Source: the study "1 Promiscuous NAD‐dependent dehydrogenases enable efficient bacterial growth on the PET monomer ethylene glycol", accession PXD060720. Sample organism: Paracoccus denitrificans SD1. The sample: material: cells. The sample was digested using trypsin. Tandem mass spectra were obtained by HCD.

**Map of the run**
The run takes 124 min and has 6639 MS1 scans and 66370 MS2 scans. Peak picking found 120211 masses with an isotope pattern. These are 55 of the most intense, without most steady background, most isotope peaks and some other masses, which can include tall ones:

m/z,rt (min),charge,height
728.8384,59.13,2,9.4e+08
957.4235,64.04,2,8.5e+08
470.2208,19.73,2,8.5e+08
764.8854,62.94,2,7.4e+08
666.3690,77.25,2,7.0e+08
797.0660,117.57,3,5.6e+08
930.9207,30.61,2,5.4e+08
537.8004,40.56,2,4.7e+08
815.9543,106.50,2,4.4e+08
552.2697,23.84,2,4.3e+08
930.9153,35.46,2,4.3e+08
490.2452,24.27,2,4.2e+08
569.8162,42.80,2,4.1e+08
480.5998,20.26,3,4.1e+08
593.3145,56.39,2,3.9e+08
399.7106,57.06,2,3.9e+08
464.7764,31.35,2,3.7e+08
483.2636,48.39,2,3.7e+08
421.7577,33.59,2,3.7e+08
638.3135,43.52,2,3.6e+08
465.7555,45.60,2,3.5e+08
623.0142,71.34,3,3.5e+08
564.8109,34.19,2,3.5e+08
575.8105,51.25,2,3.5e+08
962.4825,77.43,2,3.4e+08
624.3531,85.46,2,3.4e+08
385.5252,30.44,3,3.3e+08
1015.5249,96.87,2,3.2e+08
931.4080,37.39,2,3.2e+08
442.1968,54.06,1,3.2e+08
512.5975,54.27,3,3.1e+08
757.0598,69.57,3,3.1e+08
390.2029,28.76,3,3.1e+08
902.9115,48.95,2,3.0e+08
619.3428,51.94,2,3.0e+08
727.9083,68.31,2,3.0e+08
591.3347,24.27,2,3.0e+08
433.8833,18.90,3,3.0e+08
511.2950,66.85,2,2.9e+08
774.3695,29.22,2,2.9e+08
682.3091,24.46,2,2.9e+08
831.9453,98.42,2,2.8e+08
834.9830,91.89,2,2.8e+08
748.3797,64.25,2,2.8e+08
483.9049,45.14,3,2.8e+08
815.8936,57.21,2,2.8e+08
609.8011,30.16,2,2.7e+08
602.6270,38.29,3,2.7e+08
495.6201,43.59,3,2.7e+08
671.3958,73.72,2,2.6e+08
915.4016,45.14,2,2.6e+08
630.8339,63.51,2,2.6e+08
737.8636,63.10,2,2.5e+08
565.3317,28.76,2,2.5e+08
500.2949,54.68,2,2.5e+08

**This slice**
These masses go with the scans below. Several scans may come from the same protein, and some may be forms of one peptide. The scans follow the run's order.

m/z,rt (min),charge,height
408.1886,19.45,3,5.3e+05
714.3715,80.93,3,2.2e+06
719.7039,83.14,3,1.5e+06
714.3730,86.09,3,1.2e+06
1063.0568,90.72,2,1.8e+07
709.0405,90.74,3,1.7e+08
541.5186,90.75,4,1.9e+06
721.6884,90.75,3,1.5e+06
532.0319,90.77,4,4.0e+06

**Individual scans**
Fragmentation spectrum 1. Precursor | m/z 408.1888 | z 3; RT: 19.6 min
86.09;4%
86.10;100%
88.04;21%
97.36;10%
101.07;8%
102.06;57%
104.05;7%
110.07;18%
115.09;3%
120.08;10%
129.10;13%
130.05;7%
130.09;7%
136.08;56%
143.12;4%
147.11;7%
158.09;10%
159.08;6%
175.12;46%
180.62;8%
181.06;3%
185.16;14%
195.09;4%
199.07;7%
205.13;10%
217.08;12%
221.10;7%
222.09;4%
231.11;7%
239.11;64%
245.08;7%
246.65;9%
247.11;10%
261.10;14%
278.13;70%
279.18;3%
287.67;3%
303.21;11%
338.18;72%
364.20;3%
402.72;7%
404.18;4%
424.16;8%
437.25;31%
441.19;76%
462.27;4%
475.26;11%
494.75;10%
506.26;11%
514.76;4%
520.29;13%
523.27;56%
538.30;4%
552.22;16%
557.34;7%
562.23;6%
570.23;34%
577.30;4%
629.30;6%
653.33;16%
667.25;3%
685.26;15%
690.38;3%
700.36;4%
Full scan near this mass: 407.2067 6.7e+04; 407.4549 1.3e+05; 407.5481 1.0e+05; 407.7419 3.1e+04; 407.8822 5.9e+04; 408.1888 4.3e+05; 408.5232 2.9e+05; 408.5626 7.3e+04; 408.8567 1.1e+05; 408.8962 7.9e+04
Sequence: THVVTDEYCR [90%]
Source protein: Dihydrolipoyl dehydrogenase (Pden_0611, A1AZM9)
Explained peaks: 88.04 -> imm. D, 102.06 -> imm. E, 110.07 -> imm. H, 136.08 -> imm. Y, 158.09 -> y1-NH3, 175.12 -> y1, 199.07 -> internal TD-H2O, 217.08 -> internal TD, 221.10 -> y3 2+, 239.11 -> b2, 245.08 -> internal DE, 261.10 -> y2-NH3, 278.13 -> y2, 338.18 -> b3, 424.16 -> y3-NH3, 437.25 -> b4, 441.19 -> y3, 520.29 -> b5-H2O, 538.30 -> b5, 552.22 -> y4-H2O, 570.23 -> y4, 653.33 -> b6, 667.25 -> y5-H2O, 685.26 -> y5

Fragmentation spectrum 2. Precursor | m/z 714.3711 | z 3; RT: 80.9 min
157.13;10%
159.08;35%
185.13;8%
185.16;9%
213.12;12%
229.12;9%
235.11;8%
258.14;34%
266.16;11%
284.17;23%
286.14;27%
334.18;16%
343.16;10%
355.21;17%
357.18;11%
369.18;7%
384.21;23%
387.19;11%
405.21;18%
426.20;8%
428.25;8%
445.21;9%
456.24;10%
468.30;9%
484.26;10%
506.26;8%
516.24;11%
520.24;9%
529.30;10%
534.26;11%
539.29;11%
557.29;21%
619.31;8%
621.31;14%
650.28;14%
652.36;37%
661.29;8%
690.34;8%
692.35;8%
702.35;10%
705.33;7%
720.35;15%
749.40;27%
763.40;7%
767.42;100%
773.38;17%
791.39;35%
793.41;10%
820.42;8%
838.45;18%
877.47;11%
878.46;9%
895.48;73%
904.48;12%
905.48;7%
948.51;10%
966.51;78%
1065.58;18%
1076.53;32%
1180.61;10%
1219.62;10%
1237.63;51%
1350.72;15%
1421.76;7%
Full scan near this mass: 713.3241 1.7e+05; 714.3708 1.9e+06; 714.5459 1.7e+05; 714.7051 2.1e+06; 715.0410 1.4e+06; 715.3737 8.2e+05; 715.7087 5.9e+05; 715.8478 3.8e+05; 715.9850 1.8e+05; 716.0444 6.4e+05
Sequence: TGVEGLYAIGDVAGAPW[+15.9949]LAHK [65%]; or TGVEGLYAIGDVAGAP[+15.9949]WLAHK [10%]
Source protein: Dihydrolipoyl dehydrogenase (Pden_0611, A1AZM9), if the peptide is right
Explained peaks (top candidate): 157.13 -> internal AI-CO, 159.08 -> b2, 185.13 -> internal AI, 229.12 -> internal VE, 235.11 -> internal YA, 258.14 -> b3, 266.16 -> y2-H2O, 284.17 -> y2, 286.14 -> internal GVE, 334.18 -> internal GLY, 343.16 -> internal GVEG, 355.21 -> y3, 357.18 -> internal AIGD, 369.18 -> b4-H2O, 384.21 -> y6 2+, 387.19 -> b4, 405.21 -> internal GLYA, 426.20 -> b5-H2O, 468.30 -> y4, 484.26 -> internal APW[+15.9949]L, 529.30 -> a6, 539.29 -> b6-H2O, 557.29 -> b6, 619.31 -> y12 2+, 621.31 -> internal PW[+15.9949]LAH, 702.35 -> b7-H2O, 720.35 -> b7, 763.40 -> a8, 767.42 -> y6, 773.38 -> b8-H2O, 791.39 -> b8, 838.45 -> y7, 878.46 -> y8-NH3, 895.48 -> y8, 904.48 -> b9, 966.51 -> y9, 1065.58 -> y10, 1076.53 -> b11, 1180.61 -> y11, 1219.62 -> y12-H2O, 1237.63 -> y12, 1350.72 -> y13, 1421.76 -> y14

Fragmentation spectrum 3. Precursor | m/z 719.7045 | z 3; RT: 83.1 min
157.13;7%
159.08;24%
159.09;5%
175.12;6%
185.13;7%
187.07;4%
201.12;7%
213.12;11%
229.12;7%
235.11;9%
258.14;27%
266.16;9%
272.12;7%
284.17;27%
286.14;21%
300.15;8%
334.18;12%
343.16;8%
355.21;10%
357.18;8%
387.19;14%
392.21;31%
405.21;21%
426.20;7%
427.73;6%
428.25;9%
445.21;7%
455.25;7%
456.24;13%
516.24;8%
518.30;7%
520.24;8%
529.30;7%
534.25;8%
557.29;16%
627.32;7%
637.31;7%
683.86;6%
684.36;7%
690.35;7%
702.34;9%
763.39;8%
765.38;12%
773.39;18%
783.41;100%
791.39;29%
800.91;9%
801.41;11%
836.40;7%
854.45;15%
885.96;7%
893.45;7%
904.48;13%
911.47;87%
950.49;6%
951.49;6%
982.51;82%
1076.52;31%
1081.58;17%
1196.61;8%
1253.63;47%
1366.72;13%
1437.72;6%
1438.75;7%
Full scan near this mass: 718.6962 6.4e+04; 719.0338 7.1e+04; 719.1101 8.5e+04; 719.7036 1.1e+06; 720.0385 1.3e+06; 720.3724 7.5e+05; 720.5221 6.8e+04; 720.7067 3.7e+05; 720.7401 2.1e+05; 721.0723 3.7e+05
Sequence: TGVEGLYAIGDVAGAPW[+31.9898]LAHK [85%]
Source protein: Dihydrolipoyl dehydrogenase (Pden_0611, A1AZM9)
Explained peaks: 157.13 -> internal AI-CO, 159.08 -> b2, 159.09 -> imm. W, 185.13 -> internal AI, 187.07 -> internal EG, 201.12 -> internal VE-CO, 229.12 -> internal VE, 235.11 -> internal YA, 258.14 -> b3, 266.16 -> y2-H2O, 272.12 -> internal GDV, 284.17 -> y2, 286.14 -> internal GVE, 300.15 -> internal EGL, 334.18 -> internal GLY, 343.16 -> internal GVEG, 355.21 -> y3, 357.18 -> internal AIGD, 387.19 -> b4, 392.21 -> y6 2+, 405.21 -> internal GLYA, 426.20 -> b5-H2O, 427.73 -> y7 2+, 456.24 -> y8 2+, 529.30 -> a6, 557.29 -> b6, 627.32 -> y12 2+, 637.31 -> internal PW[+31.9898]LAH, 683.86 -> y13 2+, 684.36 -> y13 2+ isotope, 702.34 -> b7-H2O, 773.39 -> b8-H2O, 783.41 -> y6, 791.39 -> b8, 800.91 -> y15 2+, 801.41 -> y15 2+ isotope, 854.45 -> y7, 885.96 -> y17 2+, 904.48 -> b9, 911.47 -> y8, 950.49 -> y18 2+, 982.51 -> y9, 1076.52 -> b11, 1081.58 -> y10, 1196.61 -> y11, 1253.63 -> y12, 1366.72 -> y13

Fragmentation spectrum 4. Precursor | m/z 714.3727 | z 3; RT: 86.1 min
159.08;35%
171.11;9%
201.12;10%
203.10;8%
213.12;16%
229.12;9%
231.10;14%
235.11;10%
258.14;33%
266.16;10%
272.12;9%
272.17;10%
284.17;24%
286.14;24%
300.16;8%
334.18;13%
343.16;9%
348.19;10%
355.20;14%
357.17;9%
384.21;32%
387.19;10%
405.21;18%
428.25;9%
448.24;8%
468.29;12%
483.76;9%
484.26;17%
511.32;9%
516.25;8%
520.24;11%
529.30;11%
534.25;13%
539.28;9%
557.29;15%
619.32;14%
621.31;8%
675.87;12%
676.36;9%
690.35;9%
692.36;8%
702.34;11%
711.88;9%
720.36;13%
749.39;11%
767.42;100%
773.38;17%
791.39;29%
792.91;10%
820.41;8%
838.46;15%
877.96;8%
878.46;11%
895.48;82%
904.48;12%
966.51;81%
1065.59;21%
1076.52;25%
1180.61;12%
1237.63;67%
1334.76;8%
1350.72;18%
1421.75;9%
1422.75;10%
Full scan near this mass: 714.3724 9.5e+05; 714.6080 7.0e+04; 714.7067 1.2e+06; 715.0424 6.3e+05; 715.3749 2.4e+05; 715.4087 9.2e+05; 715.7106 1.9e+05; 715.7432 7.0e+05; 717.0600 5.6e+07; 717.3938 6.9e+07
Relative to scan 3, this peptide measures about 16.00 Da lighter. Recurring here: scan 3's b3, b4, b6, b8, b9, b11, y2 and y3. Moved by the same mass, divided by the ion's charge: scan 3's y6 to 767.42, y6 2+ to 384.21, y7 to 838.46, y8 to 895.48, y8 2+ to 448.24.
Sequence: TGVEGLYAIGDVAGAPW[+15.9949]LAHK [65%]; or TGVEGLYAIGDVAGAP[+15.9949]WLAHK [10%]
Source protein: Dihydrolipoyl dehydrogenase (Pden_0611, A1AZM9), if the peptide is right
Explained peaks (top candidate): 159.08 -> b2, 171.11 -> internal GL, 201.12 -> internal VE-CO, 229.12 -> internal VE, 235.11 -> internal YA, 258.14 -> b3, 266.16 -> y2-H2O, 272.12 -> internal GDV, 284.17 -> y2, 286.14 -> internal GVE, 300.16 -> internal EGL, 334.18 -> internal GLY, 343.16 -> internal GVEG, 348.19 -> internal LYA, 355.20 -> y3, 357.17 -> internal AIGD, 384.21 -> y6 2+, 387.19 -> b4, 405.21 -> internal GLYA, 448.24 -> y8 2+, 468.29 -> y4, 483.76 -> y9 2+, 484.26 -> internal APW[+15.9949]L, 529.30 -> a6, 539.28 -> b6-H2O, 557.29 -> b6, 619.32 -> y12 2+, 621.31 -> internal PW[+15.9949]LAH, 675.87 -> y13 2+, 692.36 -> a7, 702.34 -> b7-H2O, 720.36 -> b7, 767.42 -> y6, 773.38 -> b8-H2O, 791.39 -> b8, 792.91 -> y15 2+, 838.46 -> y7, 877.96 -> y17 2+, 878.46 -> y8-NH3, 895.48 -> y8, 904.48 -> b9, 966.51 -> y9, 1065.59 -> y10, 1076.52 -> b11, 1180.61 -> y11, 1237.63 -> y12, 1350.72 -> y13, 1421.75 -> y14, 1422.75 -> y14 isotope

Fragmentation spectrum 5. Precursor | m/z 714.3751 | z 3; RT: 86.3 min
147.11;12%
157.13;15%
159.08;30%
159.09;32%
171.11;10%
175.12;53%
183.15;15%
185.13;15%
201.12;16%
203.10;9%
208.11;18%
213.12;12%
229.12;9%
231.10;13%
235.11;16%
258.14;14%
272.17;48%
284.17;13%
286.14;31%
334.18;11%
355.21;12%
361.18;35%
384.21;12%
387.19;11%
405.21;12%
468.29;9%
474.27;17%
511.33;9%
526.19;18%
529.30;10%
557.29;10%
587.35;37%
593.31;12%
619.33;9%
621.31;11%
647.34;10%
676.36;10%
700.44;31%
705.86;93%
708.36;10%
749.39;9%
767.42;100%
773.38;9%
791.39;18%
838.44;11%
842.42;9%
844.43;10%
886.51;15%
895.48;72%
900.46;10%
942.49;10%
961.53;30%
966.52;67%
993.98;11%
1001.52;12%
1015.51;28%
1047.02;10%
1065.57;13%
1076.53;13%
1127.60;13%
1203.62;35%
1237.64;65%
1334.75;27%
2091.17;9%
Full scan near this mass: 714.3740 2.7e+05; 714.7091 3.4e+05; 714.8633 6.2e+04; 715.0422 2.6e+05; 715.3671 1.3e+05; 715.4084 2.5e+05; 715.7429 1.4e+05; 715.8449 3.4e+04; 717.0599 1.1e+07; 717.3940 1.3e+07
Relative to scan 3, the neutral mass is about 15.99 Da lighter. Recurring here: scan 3's b2, b3, b4, b6, b8, b11, y2 and y3. Moved by the same mass, divided by the ion's charge: that scan's y6 to 767.42, y6 2+ to 384.21, y8 to 895.48, y9 to 966.52, y10 to 1065.57.
Sequence: TGVEGLYAIGDVAGAPW[+15.9949]LAHK [65%]; or TGVEGLYAIGDVAGAP[+15.9949]WLAHK [10%]
Source protein: Dihydrolipoyl dehydrogenase (Pden_0611, A1AZM9), if the peptide is right
Explained peaks (top candidate): 147.11 -> y1, 159.08 -> b2, 159.09 -> imm. W, 258.14 -> b3, 284.17 -> y2, 286.14 -> internal GVE, 334.18 -> internal GLY, 355.21 -> y3, 384.21 -> y6 2+, 387.19 -> b4, 405.21 -> internal GLYA, 468.29 -> y4, 529.30 -> a6, 557.29 -> b6, 619.33 -> y12 2+, 767.42 -> y6, 773.38 -> b8-H2O, 791.39 -> b8, 895.48 -> y8, 942.49 -> y18 2+, 966.52 -> y9, 1065.57 -> y10, 1076.53 -> b11, 1237.64 -> y12

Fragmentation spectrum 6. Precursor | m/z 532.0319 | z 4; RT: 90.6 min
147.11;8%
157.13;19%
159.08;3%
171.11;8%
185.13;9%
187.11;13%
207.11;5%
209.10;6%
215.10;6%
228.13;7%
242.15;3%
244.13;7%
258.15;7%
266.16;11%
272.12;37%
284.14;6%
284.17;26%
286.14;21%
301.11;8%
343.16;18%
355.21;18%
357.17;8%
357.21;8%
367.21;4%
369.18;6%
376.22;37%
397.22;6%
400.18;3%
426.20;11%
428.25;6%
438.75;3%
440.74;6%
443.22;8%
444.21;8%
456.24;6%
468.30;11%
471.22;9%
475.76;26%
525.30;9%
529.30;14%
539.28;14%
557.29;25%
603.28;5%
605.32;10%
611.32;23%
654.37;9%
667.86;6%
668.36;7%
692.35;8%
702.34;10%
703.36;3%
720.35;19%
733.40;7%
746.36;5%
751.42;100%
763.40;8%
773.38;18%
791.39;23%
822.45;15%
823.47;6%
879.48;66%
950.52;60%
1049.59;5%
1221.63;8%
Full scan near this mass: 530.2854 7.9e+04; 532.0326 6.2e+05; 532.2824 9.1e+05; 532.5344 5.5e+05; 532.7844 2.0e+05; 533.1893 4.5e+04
Relative to scan 3, the neutral mass is about 31.99 Da lighter. Recurring here: scan 3's b2, b3, b6, b8, y2 and y3. Shifted by that mass, divided by the ion's charge: scan 3's y6 to 751.42, y6 2+ to 376.22, y8 to 879.48, y9 to 950.52, y10 to 1049.59.
Sequence: TGVEGLYAIGDVAGAPWLAHK [99%]
Source protein: Dihydrolipoyl dehydrogenase (Pden_0611, A1AZM9)
Explained peaks: 147.11 -> y1, 157.13 -> internal AI-CO, 159.08 -> b2, 171.11 -> internal GL, 185.13 -> internal AI, 187.11 -> internal DV-CO, 209.10 -> internal AH, 215.10 -> internal DV, 228.13 -> internal VAG, 242.15 -> internal AIG, 258.15 -> b3, 266.16 -> y2-H2O, 272.12 -> internal GDV, 284.14 -> internal PW, 284.17 -> y2, 286.14 -> internal GVE, 343.16 -> internal GVEG, 355.21 -> y3, 357.17 -> internal AIGD, 369.18 -> b4-H2O, 376.22 -> y6 2+, 397.22 -> internal PWL, 426.20 -> b5-H2O, 444.21 -> b5, 475.76 -> y9 2+, 525.30 -> y10 2+, 529.30 -> a6, 539.28 -> b6-H2O, 557.29 -> b6, 605.32 -> internal PWLAH, 611.32 -> y12 2+, 654.37 -> y5, 667.86 -> y13 2+, 668.36 -> y13 2+ isotope, 702.34 -> b7-H2O, 720.35 -> b7, 751.42 -> y6, 763.40 -> a8, 773.38 -> b8-H2O, 791.39 -> b8, 879.48 -> y8, 950.52 -> y9, 1049.59 -> y10, 1221.63 -> y12

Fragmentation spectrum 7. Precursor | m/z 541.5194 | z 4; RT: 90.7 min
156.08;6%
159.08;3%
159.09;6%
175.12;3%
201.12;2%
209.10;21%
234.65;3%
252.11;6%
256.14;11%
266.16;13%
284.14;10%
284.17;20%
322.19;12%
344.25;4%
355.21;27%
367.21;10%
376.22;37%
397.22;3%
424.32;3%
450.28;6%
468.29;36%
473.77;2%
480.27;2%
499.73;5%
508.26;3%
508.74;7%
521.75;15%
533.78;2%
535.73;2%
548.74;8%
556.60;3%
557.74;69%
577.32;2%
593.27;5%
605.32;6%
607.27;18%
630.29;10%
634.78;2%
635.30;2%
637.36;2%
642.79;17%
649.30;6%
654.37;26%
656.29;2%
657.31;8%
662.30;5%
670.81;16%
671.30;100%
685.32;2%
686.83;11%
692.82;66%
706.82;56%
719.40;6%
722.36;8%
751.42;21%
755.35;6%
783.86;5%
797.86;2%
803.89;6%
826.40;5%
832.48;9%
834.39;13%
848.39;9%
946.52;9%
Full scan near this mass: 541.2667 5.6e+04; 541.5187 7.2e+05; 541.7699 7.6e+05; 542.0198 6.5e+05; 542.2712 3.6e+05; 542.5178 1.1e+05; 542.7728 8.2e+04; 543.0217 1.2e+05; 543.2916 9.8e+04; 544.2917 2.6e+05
Compared with scan 6, the neutral mass is about 37.95 Da heavier. The peaks in common include scan 6's b2, y2, y3, y5, y6 and y6 2+. Shifted by that mass, divided by the ion's charge: that scan's y12 2+ to 630.29, y13 2+ to 686.83.
Sequence: TGVEGLYAIGDVAGAPWLAHK and a calcium ion in place of two protons (+37.947 Da), position not fixed by the fragments [90%]
Source protein: Dihydrolipoyl dehydrogenase (Pden_0611, A1AZM9)
Explained peaks: 159.08 -> b2, 159.09 -> imm. W, 234.65 -> y4 2+, 266.16 -> y2-H2O, 284.17 -> y2, 322.19 -> internal LAH, 355.21 -> y3, 376.22 -> y6 2+, 397.22 -> internal PWL, 450.28 -> y4-H2O, 468.29 -> y4, 508.26 -> internal WLAH, 593.27 -> y11-NH3 2+, 605.32 -> internal PWLAH, 630.29 -> y12 2+, 654.37 -> y5, 686.83 -> y13 2+, 722.36 -> y14 2+, 751.42 -> y6, 803.89 -> y15 2+

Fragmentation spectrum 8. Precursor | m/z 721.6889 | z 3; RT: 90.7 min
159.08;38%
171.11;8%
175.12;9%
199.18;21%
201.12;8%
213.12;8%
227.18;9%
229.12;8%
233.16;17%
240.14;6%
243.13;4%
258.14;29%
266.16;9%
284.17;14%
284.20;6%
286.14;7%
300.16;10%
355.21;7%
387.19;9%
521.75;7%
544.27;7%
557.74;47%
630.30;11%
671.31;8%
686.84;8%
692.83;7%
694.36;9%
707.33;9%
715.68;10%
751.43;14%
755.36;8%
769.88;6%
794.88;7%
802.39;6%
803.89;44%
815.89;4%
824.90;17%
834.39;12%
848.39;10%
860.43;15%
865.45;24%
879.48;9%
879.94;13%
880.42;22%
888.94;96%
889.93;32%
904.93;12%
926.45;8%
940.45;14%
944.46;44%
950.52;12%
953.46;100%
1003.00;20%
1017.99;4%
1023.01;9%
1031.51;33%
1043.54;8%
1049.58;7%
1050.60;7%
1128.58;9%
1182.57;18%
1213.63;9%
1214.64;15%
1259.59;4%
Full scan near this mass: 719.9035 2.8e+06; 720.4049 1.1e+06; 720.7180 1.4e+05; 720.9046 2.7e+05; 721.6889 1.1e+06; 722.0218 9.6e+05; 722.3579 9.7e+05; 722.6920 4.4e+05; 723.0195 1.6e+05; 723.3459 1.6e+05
The same neutral mass as scan 7, at another charge and at about the same time. The peaks in common include that scan's b2, y2, y3, y6, y12 2+, y13 2+ and y15 2+.
Sequence: TGVEGLYAIGDVAGAPWLAHK + a calcium ion in place of two protons (+37.947 Da) (site open) [90%]
Source protein: Dihydrolipoyl dehydrogenase (Pden_0611, A1AZM9)
Explained peaks: 159.08 -> b2, 171.11 -> internal GL, 201.12 -> internal VE-CO, 229.12 -> internal VE, 240.14 -> b3-H2O, 258.14 -> b3, 266.16 -> y2-H2O, 284.17 -> y2, 286.14 -> internal GVE, 300.16 -> internal EGL, 355.21 -> y3, 387.19 -> b4, 630.30 -> y12 2+, 686.84 -> y13 2+, 715.68 -> prec-H2O 3+, 751.43 -> y6, 794.88 -> y15-H2O 2+, 803.89 -> y15 2+, 860.43 -> y16 2+, 879.48 -> y8, 879.94 -> y17-H2O 2+, 880.42 -> y17-NH3 2+, 888.94 -> y17 2+, 944.46 -> y18-H2O 2+, 950.52 -> y9, 953.46 -> y18 2+, 1003.00 -> y19 2+, 1031.51 -> y20 2+, 1049.58 -> y10, 1259.59 -> y12

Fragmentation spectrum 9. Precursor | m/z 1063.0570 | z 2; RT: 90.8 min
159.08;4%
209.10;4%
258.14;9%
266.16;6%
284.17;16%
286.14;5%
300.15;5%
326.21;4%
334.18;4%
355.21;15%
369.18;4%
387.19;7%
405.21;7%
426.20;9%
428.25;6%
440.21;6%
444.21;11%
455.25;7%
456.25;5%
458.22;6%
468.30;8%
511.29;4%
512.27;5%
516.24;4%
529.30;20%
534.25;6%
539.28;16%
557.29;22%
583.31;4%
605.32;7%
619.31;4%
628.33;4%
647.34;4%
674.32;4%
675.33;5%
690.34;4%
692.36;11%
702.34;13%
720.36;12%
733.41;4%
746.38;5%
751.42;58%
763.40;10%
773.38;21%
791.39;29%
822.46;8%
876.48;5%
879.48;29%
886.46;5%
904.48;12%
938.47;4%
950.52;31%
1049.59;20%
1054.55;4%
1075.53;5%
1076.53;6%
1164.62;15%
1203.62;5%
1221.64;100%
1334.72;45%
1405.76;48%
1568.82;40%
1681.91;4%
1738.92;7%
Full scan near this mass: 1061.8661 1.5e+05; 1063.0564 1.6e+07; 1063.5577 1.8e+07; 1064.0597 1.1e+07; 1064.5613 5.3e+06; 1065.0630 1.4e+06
Same neutral mass as scan 6, in a different charge state and at about the same time. Recurring here: that scan's b8, y2, y3, y6, y8, y9, y10 and y12.
Sequence: TGVEGLYAIGDVAGAPWLAHK [99%]
Source protein: Dihydrolipoyl dehydrogenase (Pden_0611, A1AZM9)
Explained peaks: 159.08 -> b2, 209.10 -> internal AH, 258.14 -> b3, 266.16 -> y2-H2O, 284.17 -> y2, 286.14 -> internal GVE, 300.15 -> internal EGL, 334.18 -> internal GLY, 355.21 -> y3, 369.18 -> b4-H2O, 387.19 -> b4, 405.21 -> internal GLYA, 426.20 -> b5-H2O, 444.21 -> b5, 529.30 -> a6, 539.28 -> b6-H2O, 557.29 -> b6, 605.32 -> internal PWLAH, 692.36 -> a7, 702.34 -> b7-H2O, 720.36 -> b7, 751.42 -> y6, 763.40 -> a8, 773.38 -> b8-H2O, 791.39 -> b8, 822.46 -> y7, 876.48 -> a9, 879.48 -> y8, 886.46 -> b9-H2O, 904.48 -> b9, 950.52 -> y9, 1049.59 -> y10, 1054.55 -> prec-NH3 2+, 1076.53 -> b11, 1164.62 -> y11, 1203.62 -> y12-H2O, 1221.64 -> y12, 1334.72 -> y13, 1405.76 -> y14, 1568.82 -> y15, 1681.91 -> y16, 1738.92 -> y17

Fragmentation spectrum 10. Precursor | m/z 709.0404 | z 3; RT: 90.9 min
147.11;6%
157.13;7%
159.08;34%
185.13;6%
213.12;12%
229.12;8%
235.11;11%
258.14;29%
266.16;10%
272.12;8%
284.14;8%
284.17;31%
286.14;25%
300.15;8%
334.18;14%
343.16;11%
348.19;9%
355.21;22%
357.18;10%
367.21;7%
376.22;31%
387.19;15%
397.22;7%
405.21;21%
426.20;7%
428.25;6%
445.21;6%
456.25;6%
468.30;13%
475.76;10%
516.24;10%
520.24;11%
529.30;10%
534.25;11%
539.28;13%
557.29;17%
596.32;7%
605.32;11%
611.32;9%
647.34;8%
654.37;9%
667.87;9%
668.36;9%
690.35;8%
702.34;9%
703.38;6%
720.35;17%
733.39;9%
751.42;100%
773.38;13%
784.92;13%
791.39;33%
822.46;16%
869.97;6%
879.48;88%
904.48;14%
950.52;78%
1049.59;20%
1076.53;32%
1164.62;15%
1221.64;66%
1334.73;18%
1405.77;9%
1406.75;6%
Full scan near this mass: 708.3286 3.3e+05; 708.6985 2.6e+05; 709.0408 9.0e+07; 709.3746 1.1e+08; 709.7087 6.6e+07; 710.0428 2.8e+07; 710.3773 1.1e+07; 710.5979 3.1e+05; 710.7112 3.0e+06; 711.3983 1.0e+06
Same neutral mass as scan 9, in a different charge state and at about the same time. Shared peaks include that scan's y7, y8, y9, y10, y11, y12, y13 and y14.
Sequence: TGVEGLYAIGDVAGAPWLAHK [99%]
Source protein: Dihydrolipoyl dehydrogenase (Pden_0611, A1AZM9)
Explained peaks: 147.11 -> y1, 157.13 -> internal AI-CO, 159.08 -> b2, 185.13 -> internal AI, 229.12 -> internal VE, 235.11 -> internal YA, 258.14 -> b3, 266.16 -> y2-H2O, 272.12 -> internal GDV, 284.14 -> internal PW, 284.17 -> y2, 286.14 -> internal GVE, 300.15 -> internal EGL, 334.18 -> internal GLY, 343.16 -> internal GVEG, 348.19 -> internal LYA, 355.21 -> y3, 357.18 -> internal AIGD, 376.22 -> y6 2+, 387.19 -> b4, 397.22 -> internal PWL, 405.21 -> internal GLYA, 426.20 -> b5-H2O, 475.76 -> y9 2+, 529.30 -> a6, 539.28 -> b6-H2O, 557.29 -> b6, 605.32 -> internal PWLAH, 611.32 -> y12 2+, 654.37 -> y5, 667.87 -> y13 2+, 668.36 -> y13 2+ isotope, 702.34 -> b7-H2O, 703.38 -> y14 2+, 720.35 -> b7, 751.42 -> y6, 773.38 -> b8-H2O, 784.92 -> y15 2+, 791.39 -> b8, 822.46 -> y7, 869.97 -> y17 2+, 879.48 -> y8, 904.48 -> b9, 950.52 -> y9, 1049.59 -> y10, 1076.53 -> b11, 1164.62 -> y11, 1221.64 -> y12, 1334.73 -> y13, 1405.77 -> y14

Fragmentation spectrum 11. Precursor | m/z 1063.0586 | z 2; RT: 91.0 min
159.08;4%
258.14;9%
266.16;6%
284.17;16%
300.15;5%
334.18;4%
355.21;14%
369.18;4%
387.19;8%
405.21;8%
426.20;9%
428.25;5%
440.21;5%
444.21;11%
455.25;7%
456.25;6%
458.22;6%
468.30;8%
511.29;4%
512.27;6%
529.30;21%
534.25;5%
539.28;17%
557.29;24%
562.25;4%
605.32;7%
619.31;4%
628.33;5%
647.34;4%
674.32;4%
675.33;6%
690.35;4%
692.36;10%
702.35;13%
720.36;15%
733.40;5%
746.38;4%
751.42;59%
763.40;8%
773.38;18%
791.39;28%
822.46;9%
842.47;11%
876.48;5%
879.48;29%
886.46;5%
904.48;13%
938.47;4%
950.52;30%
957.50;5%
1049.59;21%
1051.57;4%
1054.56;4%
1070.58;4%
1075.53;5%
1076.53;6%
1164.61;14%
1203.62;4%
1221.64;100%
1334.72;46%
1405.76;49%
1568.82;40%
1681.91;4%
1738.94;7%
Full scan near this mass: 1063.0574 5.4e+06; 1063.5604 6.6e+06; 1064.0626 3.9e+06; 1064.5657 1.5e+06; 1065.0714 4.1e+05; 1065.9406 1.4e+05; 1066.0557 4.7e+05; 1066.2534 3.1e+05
Same precursor as scan 9 and at about the same time. The peaks in common include that scan's y9, y10, y11, y12, y13, y14, y15 and y16.
Sequence: TGVEGLYAIGDVAGAPWLAHK [99%]
Source protein: Dihydrolipoyl dehydrogenase (Pden_0611, A1AZM9)
Explained peaks: 159.08 -> b2, 258.14 -> b3, 266.16 -> y2-H2O, 284.17 -> y2, 300.15 -> internal EGL, 334.18 -> internal GLY, 355.21 -> y3, 369.18 -> b4-H2O, 387.19 -> b4, 405.21 -> internal GLYA, 426.20 -> b5-H2O, 444.21 -> b5, 529.30 -> a6, 539.28 -> b6-H2O, 557.29 -> b6, 605.32 -> internal PWLAH, 692.36 -> a7, 702.35 -> b7-H2O, 720.36 -> b7, 751.42 -> y6, 763.40 -> a8, 773.38 -> b8-H2O, 791.39 -> b8, 822.46 -> y7, 876.48 -> a9, 879.48 -> y8, 886.46 -> b9-H2O, 904.48 -> b9, 950.52 -> y9, 1049.59 -> y10, 1076.53 -> b11, 1164.61 -> y11, 1203.62 -> y12-H2O, 1221.64 -> y12, 1334.72 -> y13, 1405.76 -> y14, 1568.82 -> y15, 1681.91 -> y16

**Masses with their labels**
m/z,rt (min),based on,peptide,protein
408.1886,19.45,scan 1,THVVTDEYCR,Dihydrolipoyl dehydrogenase (A1AZM9)
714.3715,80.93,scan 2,TGVEGLYAIGDVAGAPW[+15.9949]LAHK (uncertain),"Dihydrolipoyl dehydrogenase (A1AZM9), if the peptide is right"
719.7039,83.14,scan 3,TGVEGLYAIGDVAGAPW[+31.9898]LAHK,Dihydrolipoyl dehydrogenase (A1AZM9)
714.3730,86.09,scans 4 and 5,TGVEGLYAIGDVAGAPW[+15.9949]LAHK (uncertain),"Dihydrolipoyl dehydrogenase (A1AZM9), if the peptide is right"
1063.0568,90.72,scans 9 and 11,TGVEGLYAIGDVAGAPWLAHK,Dihydrolipoyl dehydrogenase (A1AZM9)
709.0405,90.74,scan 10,TGVEGLYAIGDVAGAPWLAHK,Dihydrolipoyl dehydrogenase (A1AZM9)
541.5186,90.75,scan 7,TGVEGLYAIGDVAGAPWLAHK + a calcium ion in place of two protons (+37.947 Da) (site open),Dihydrolipoyl dehydrogenase (A1AZM9)
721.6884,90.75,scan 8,TGVEGLYAIGDVAGAPWLAHK + a calcium ion in place of two protons (+37.947 Da) (site open),Dihydrolipoyl dehydrogenase (A1AZM9)
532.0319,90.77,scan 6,TGVEGLYAIGDVAGAPWLAHK,Dihydrolipoyl dehydrogenase (A1AZM9)

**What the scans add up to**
- Scans 1, 3, 6, 7, 8, 9, 10 and 11: 2 peptides of Dihydrolipoyl dehydrogenase (Pden_0611, A1AZM9). These scans cover residues 289-319 of its 463 residues. Scans 2, 4 and 5 may belong here too.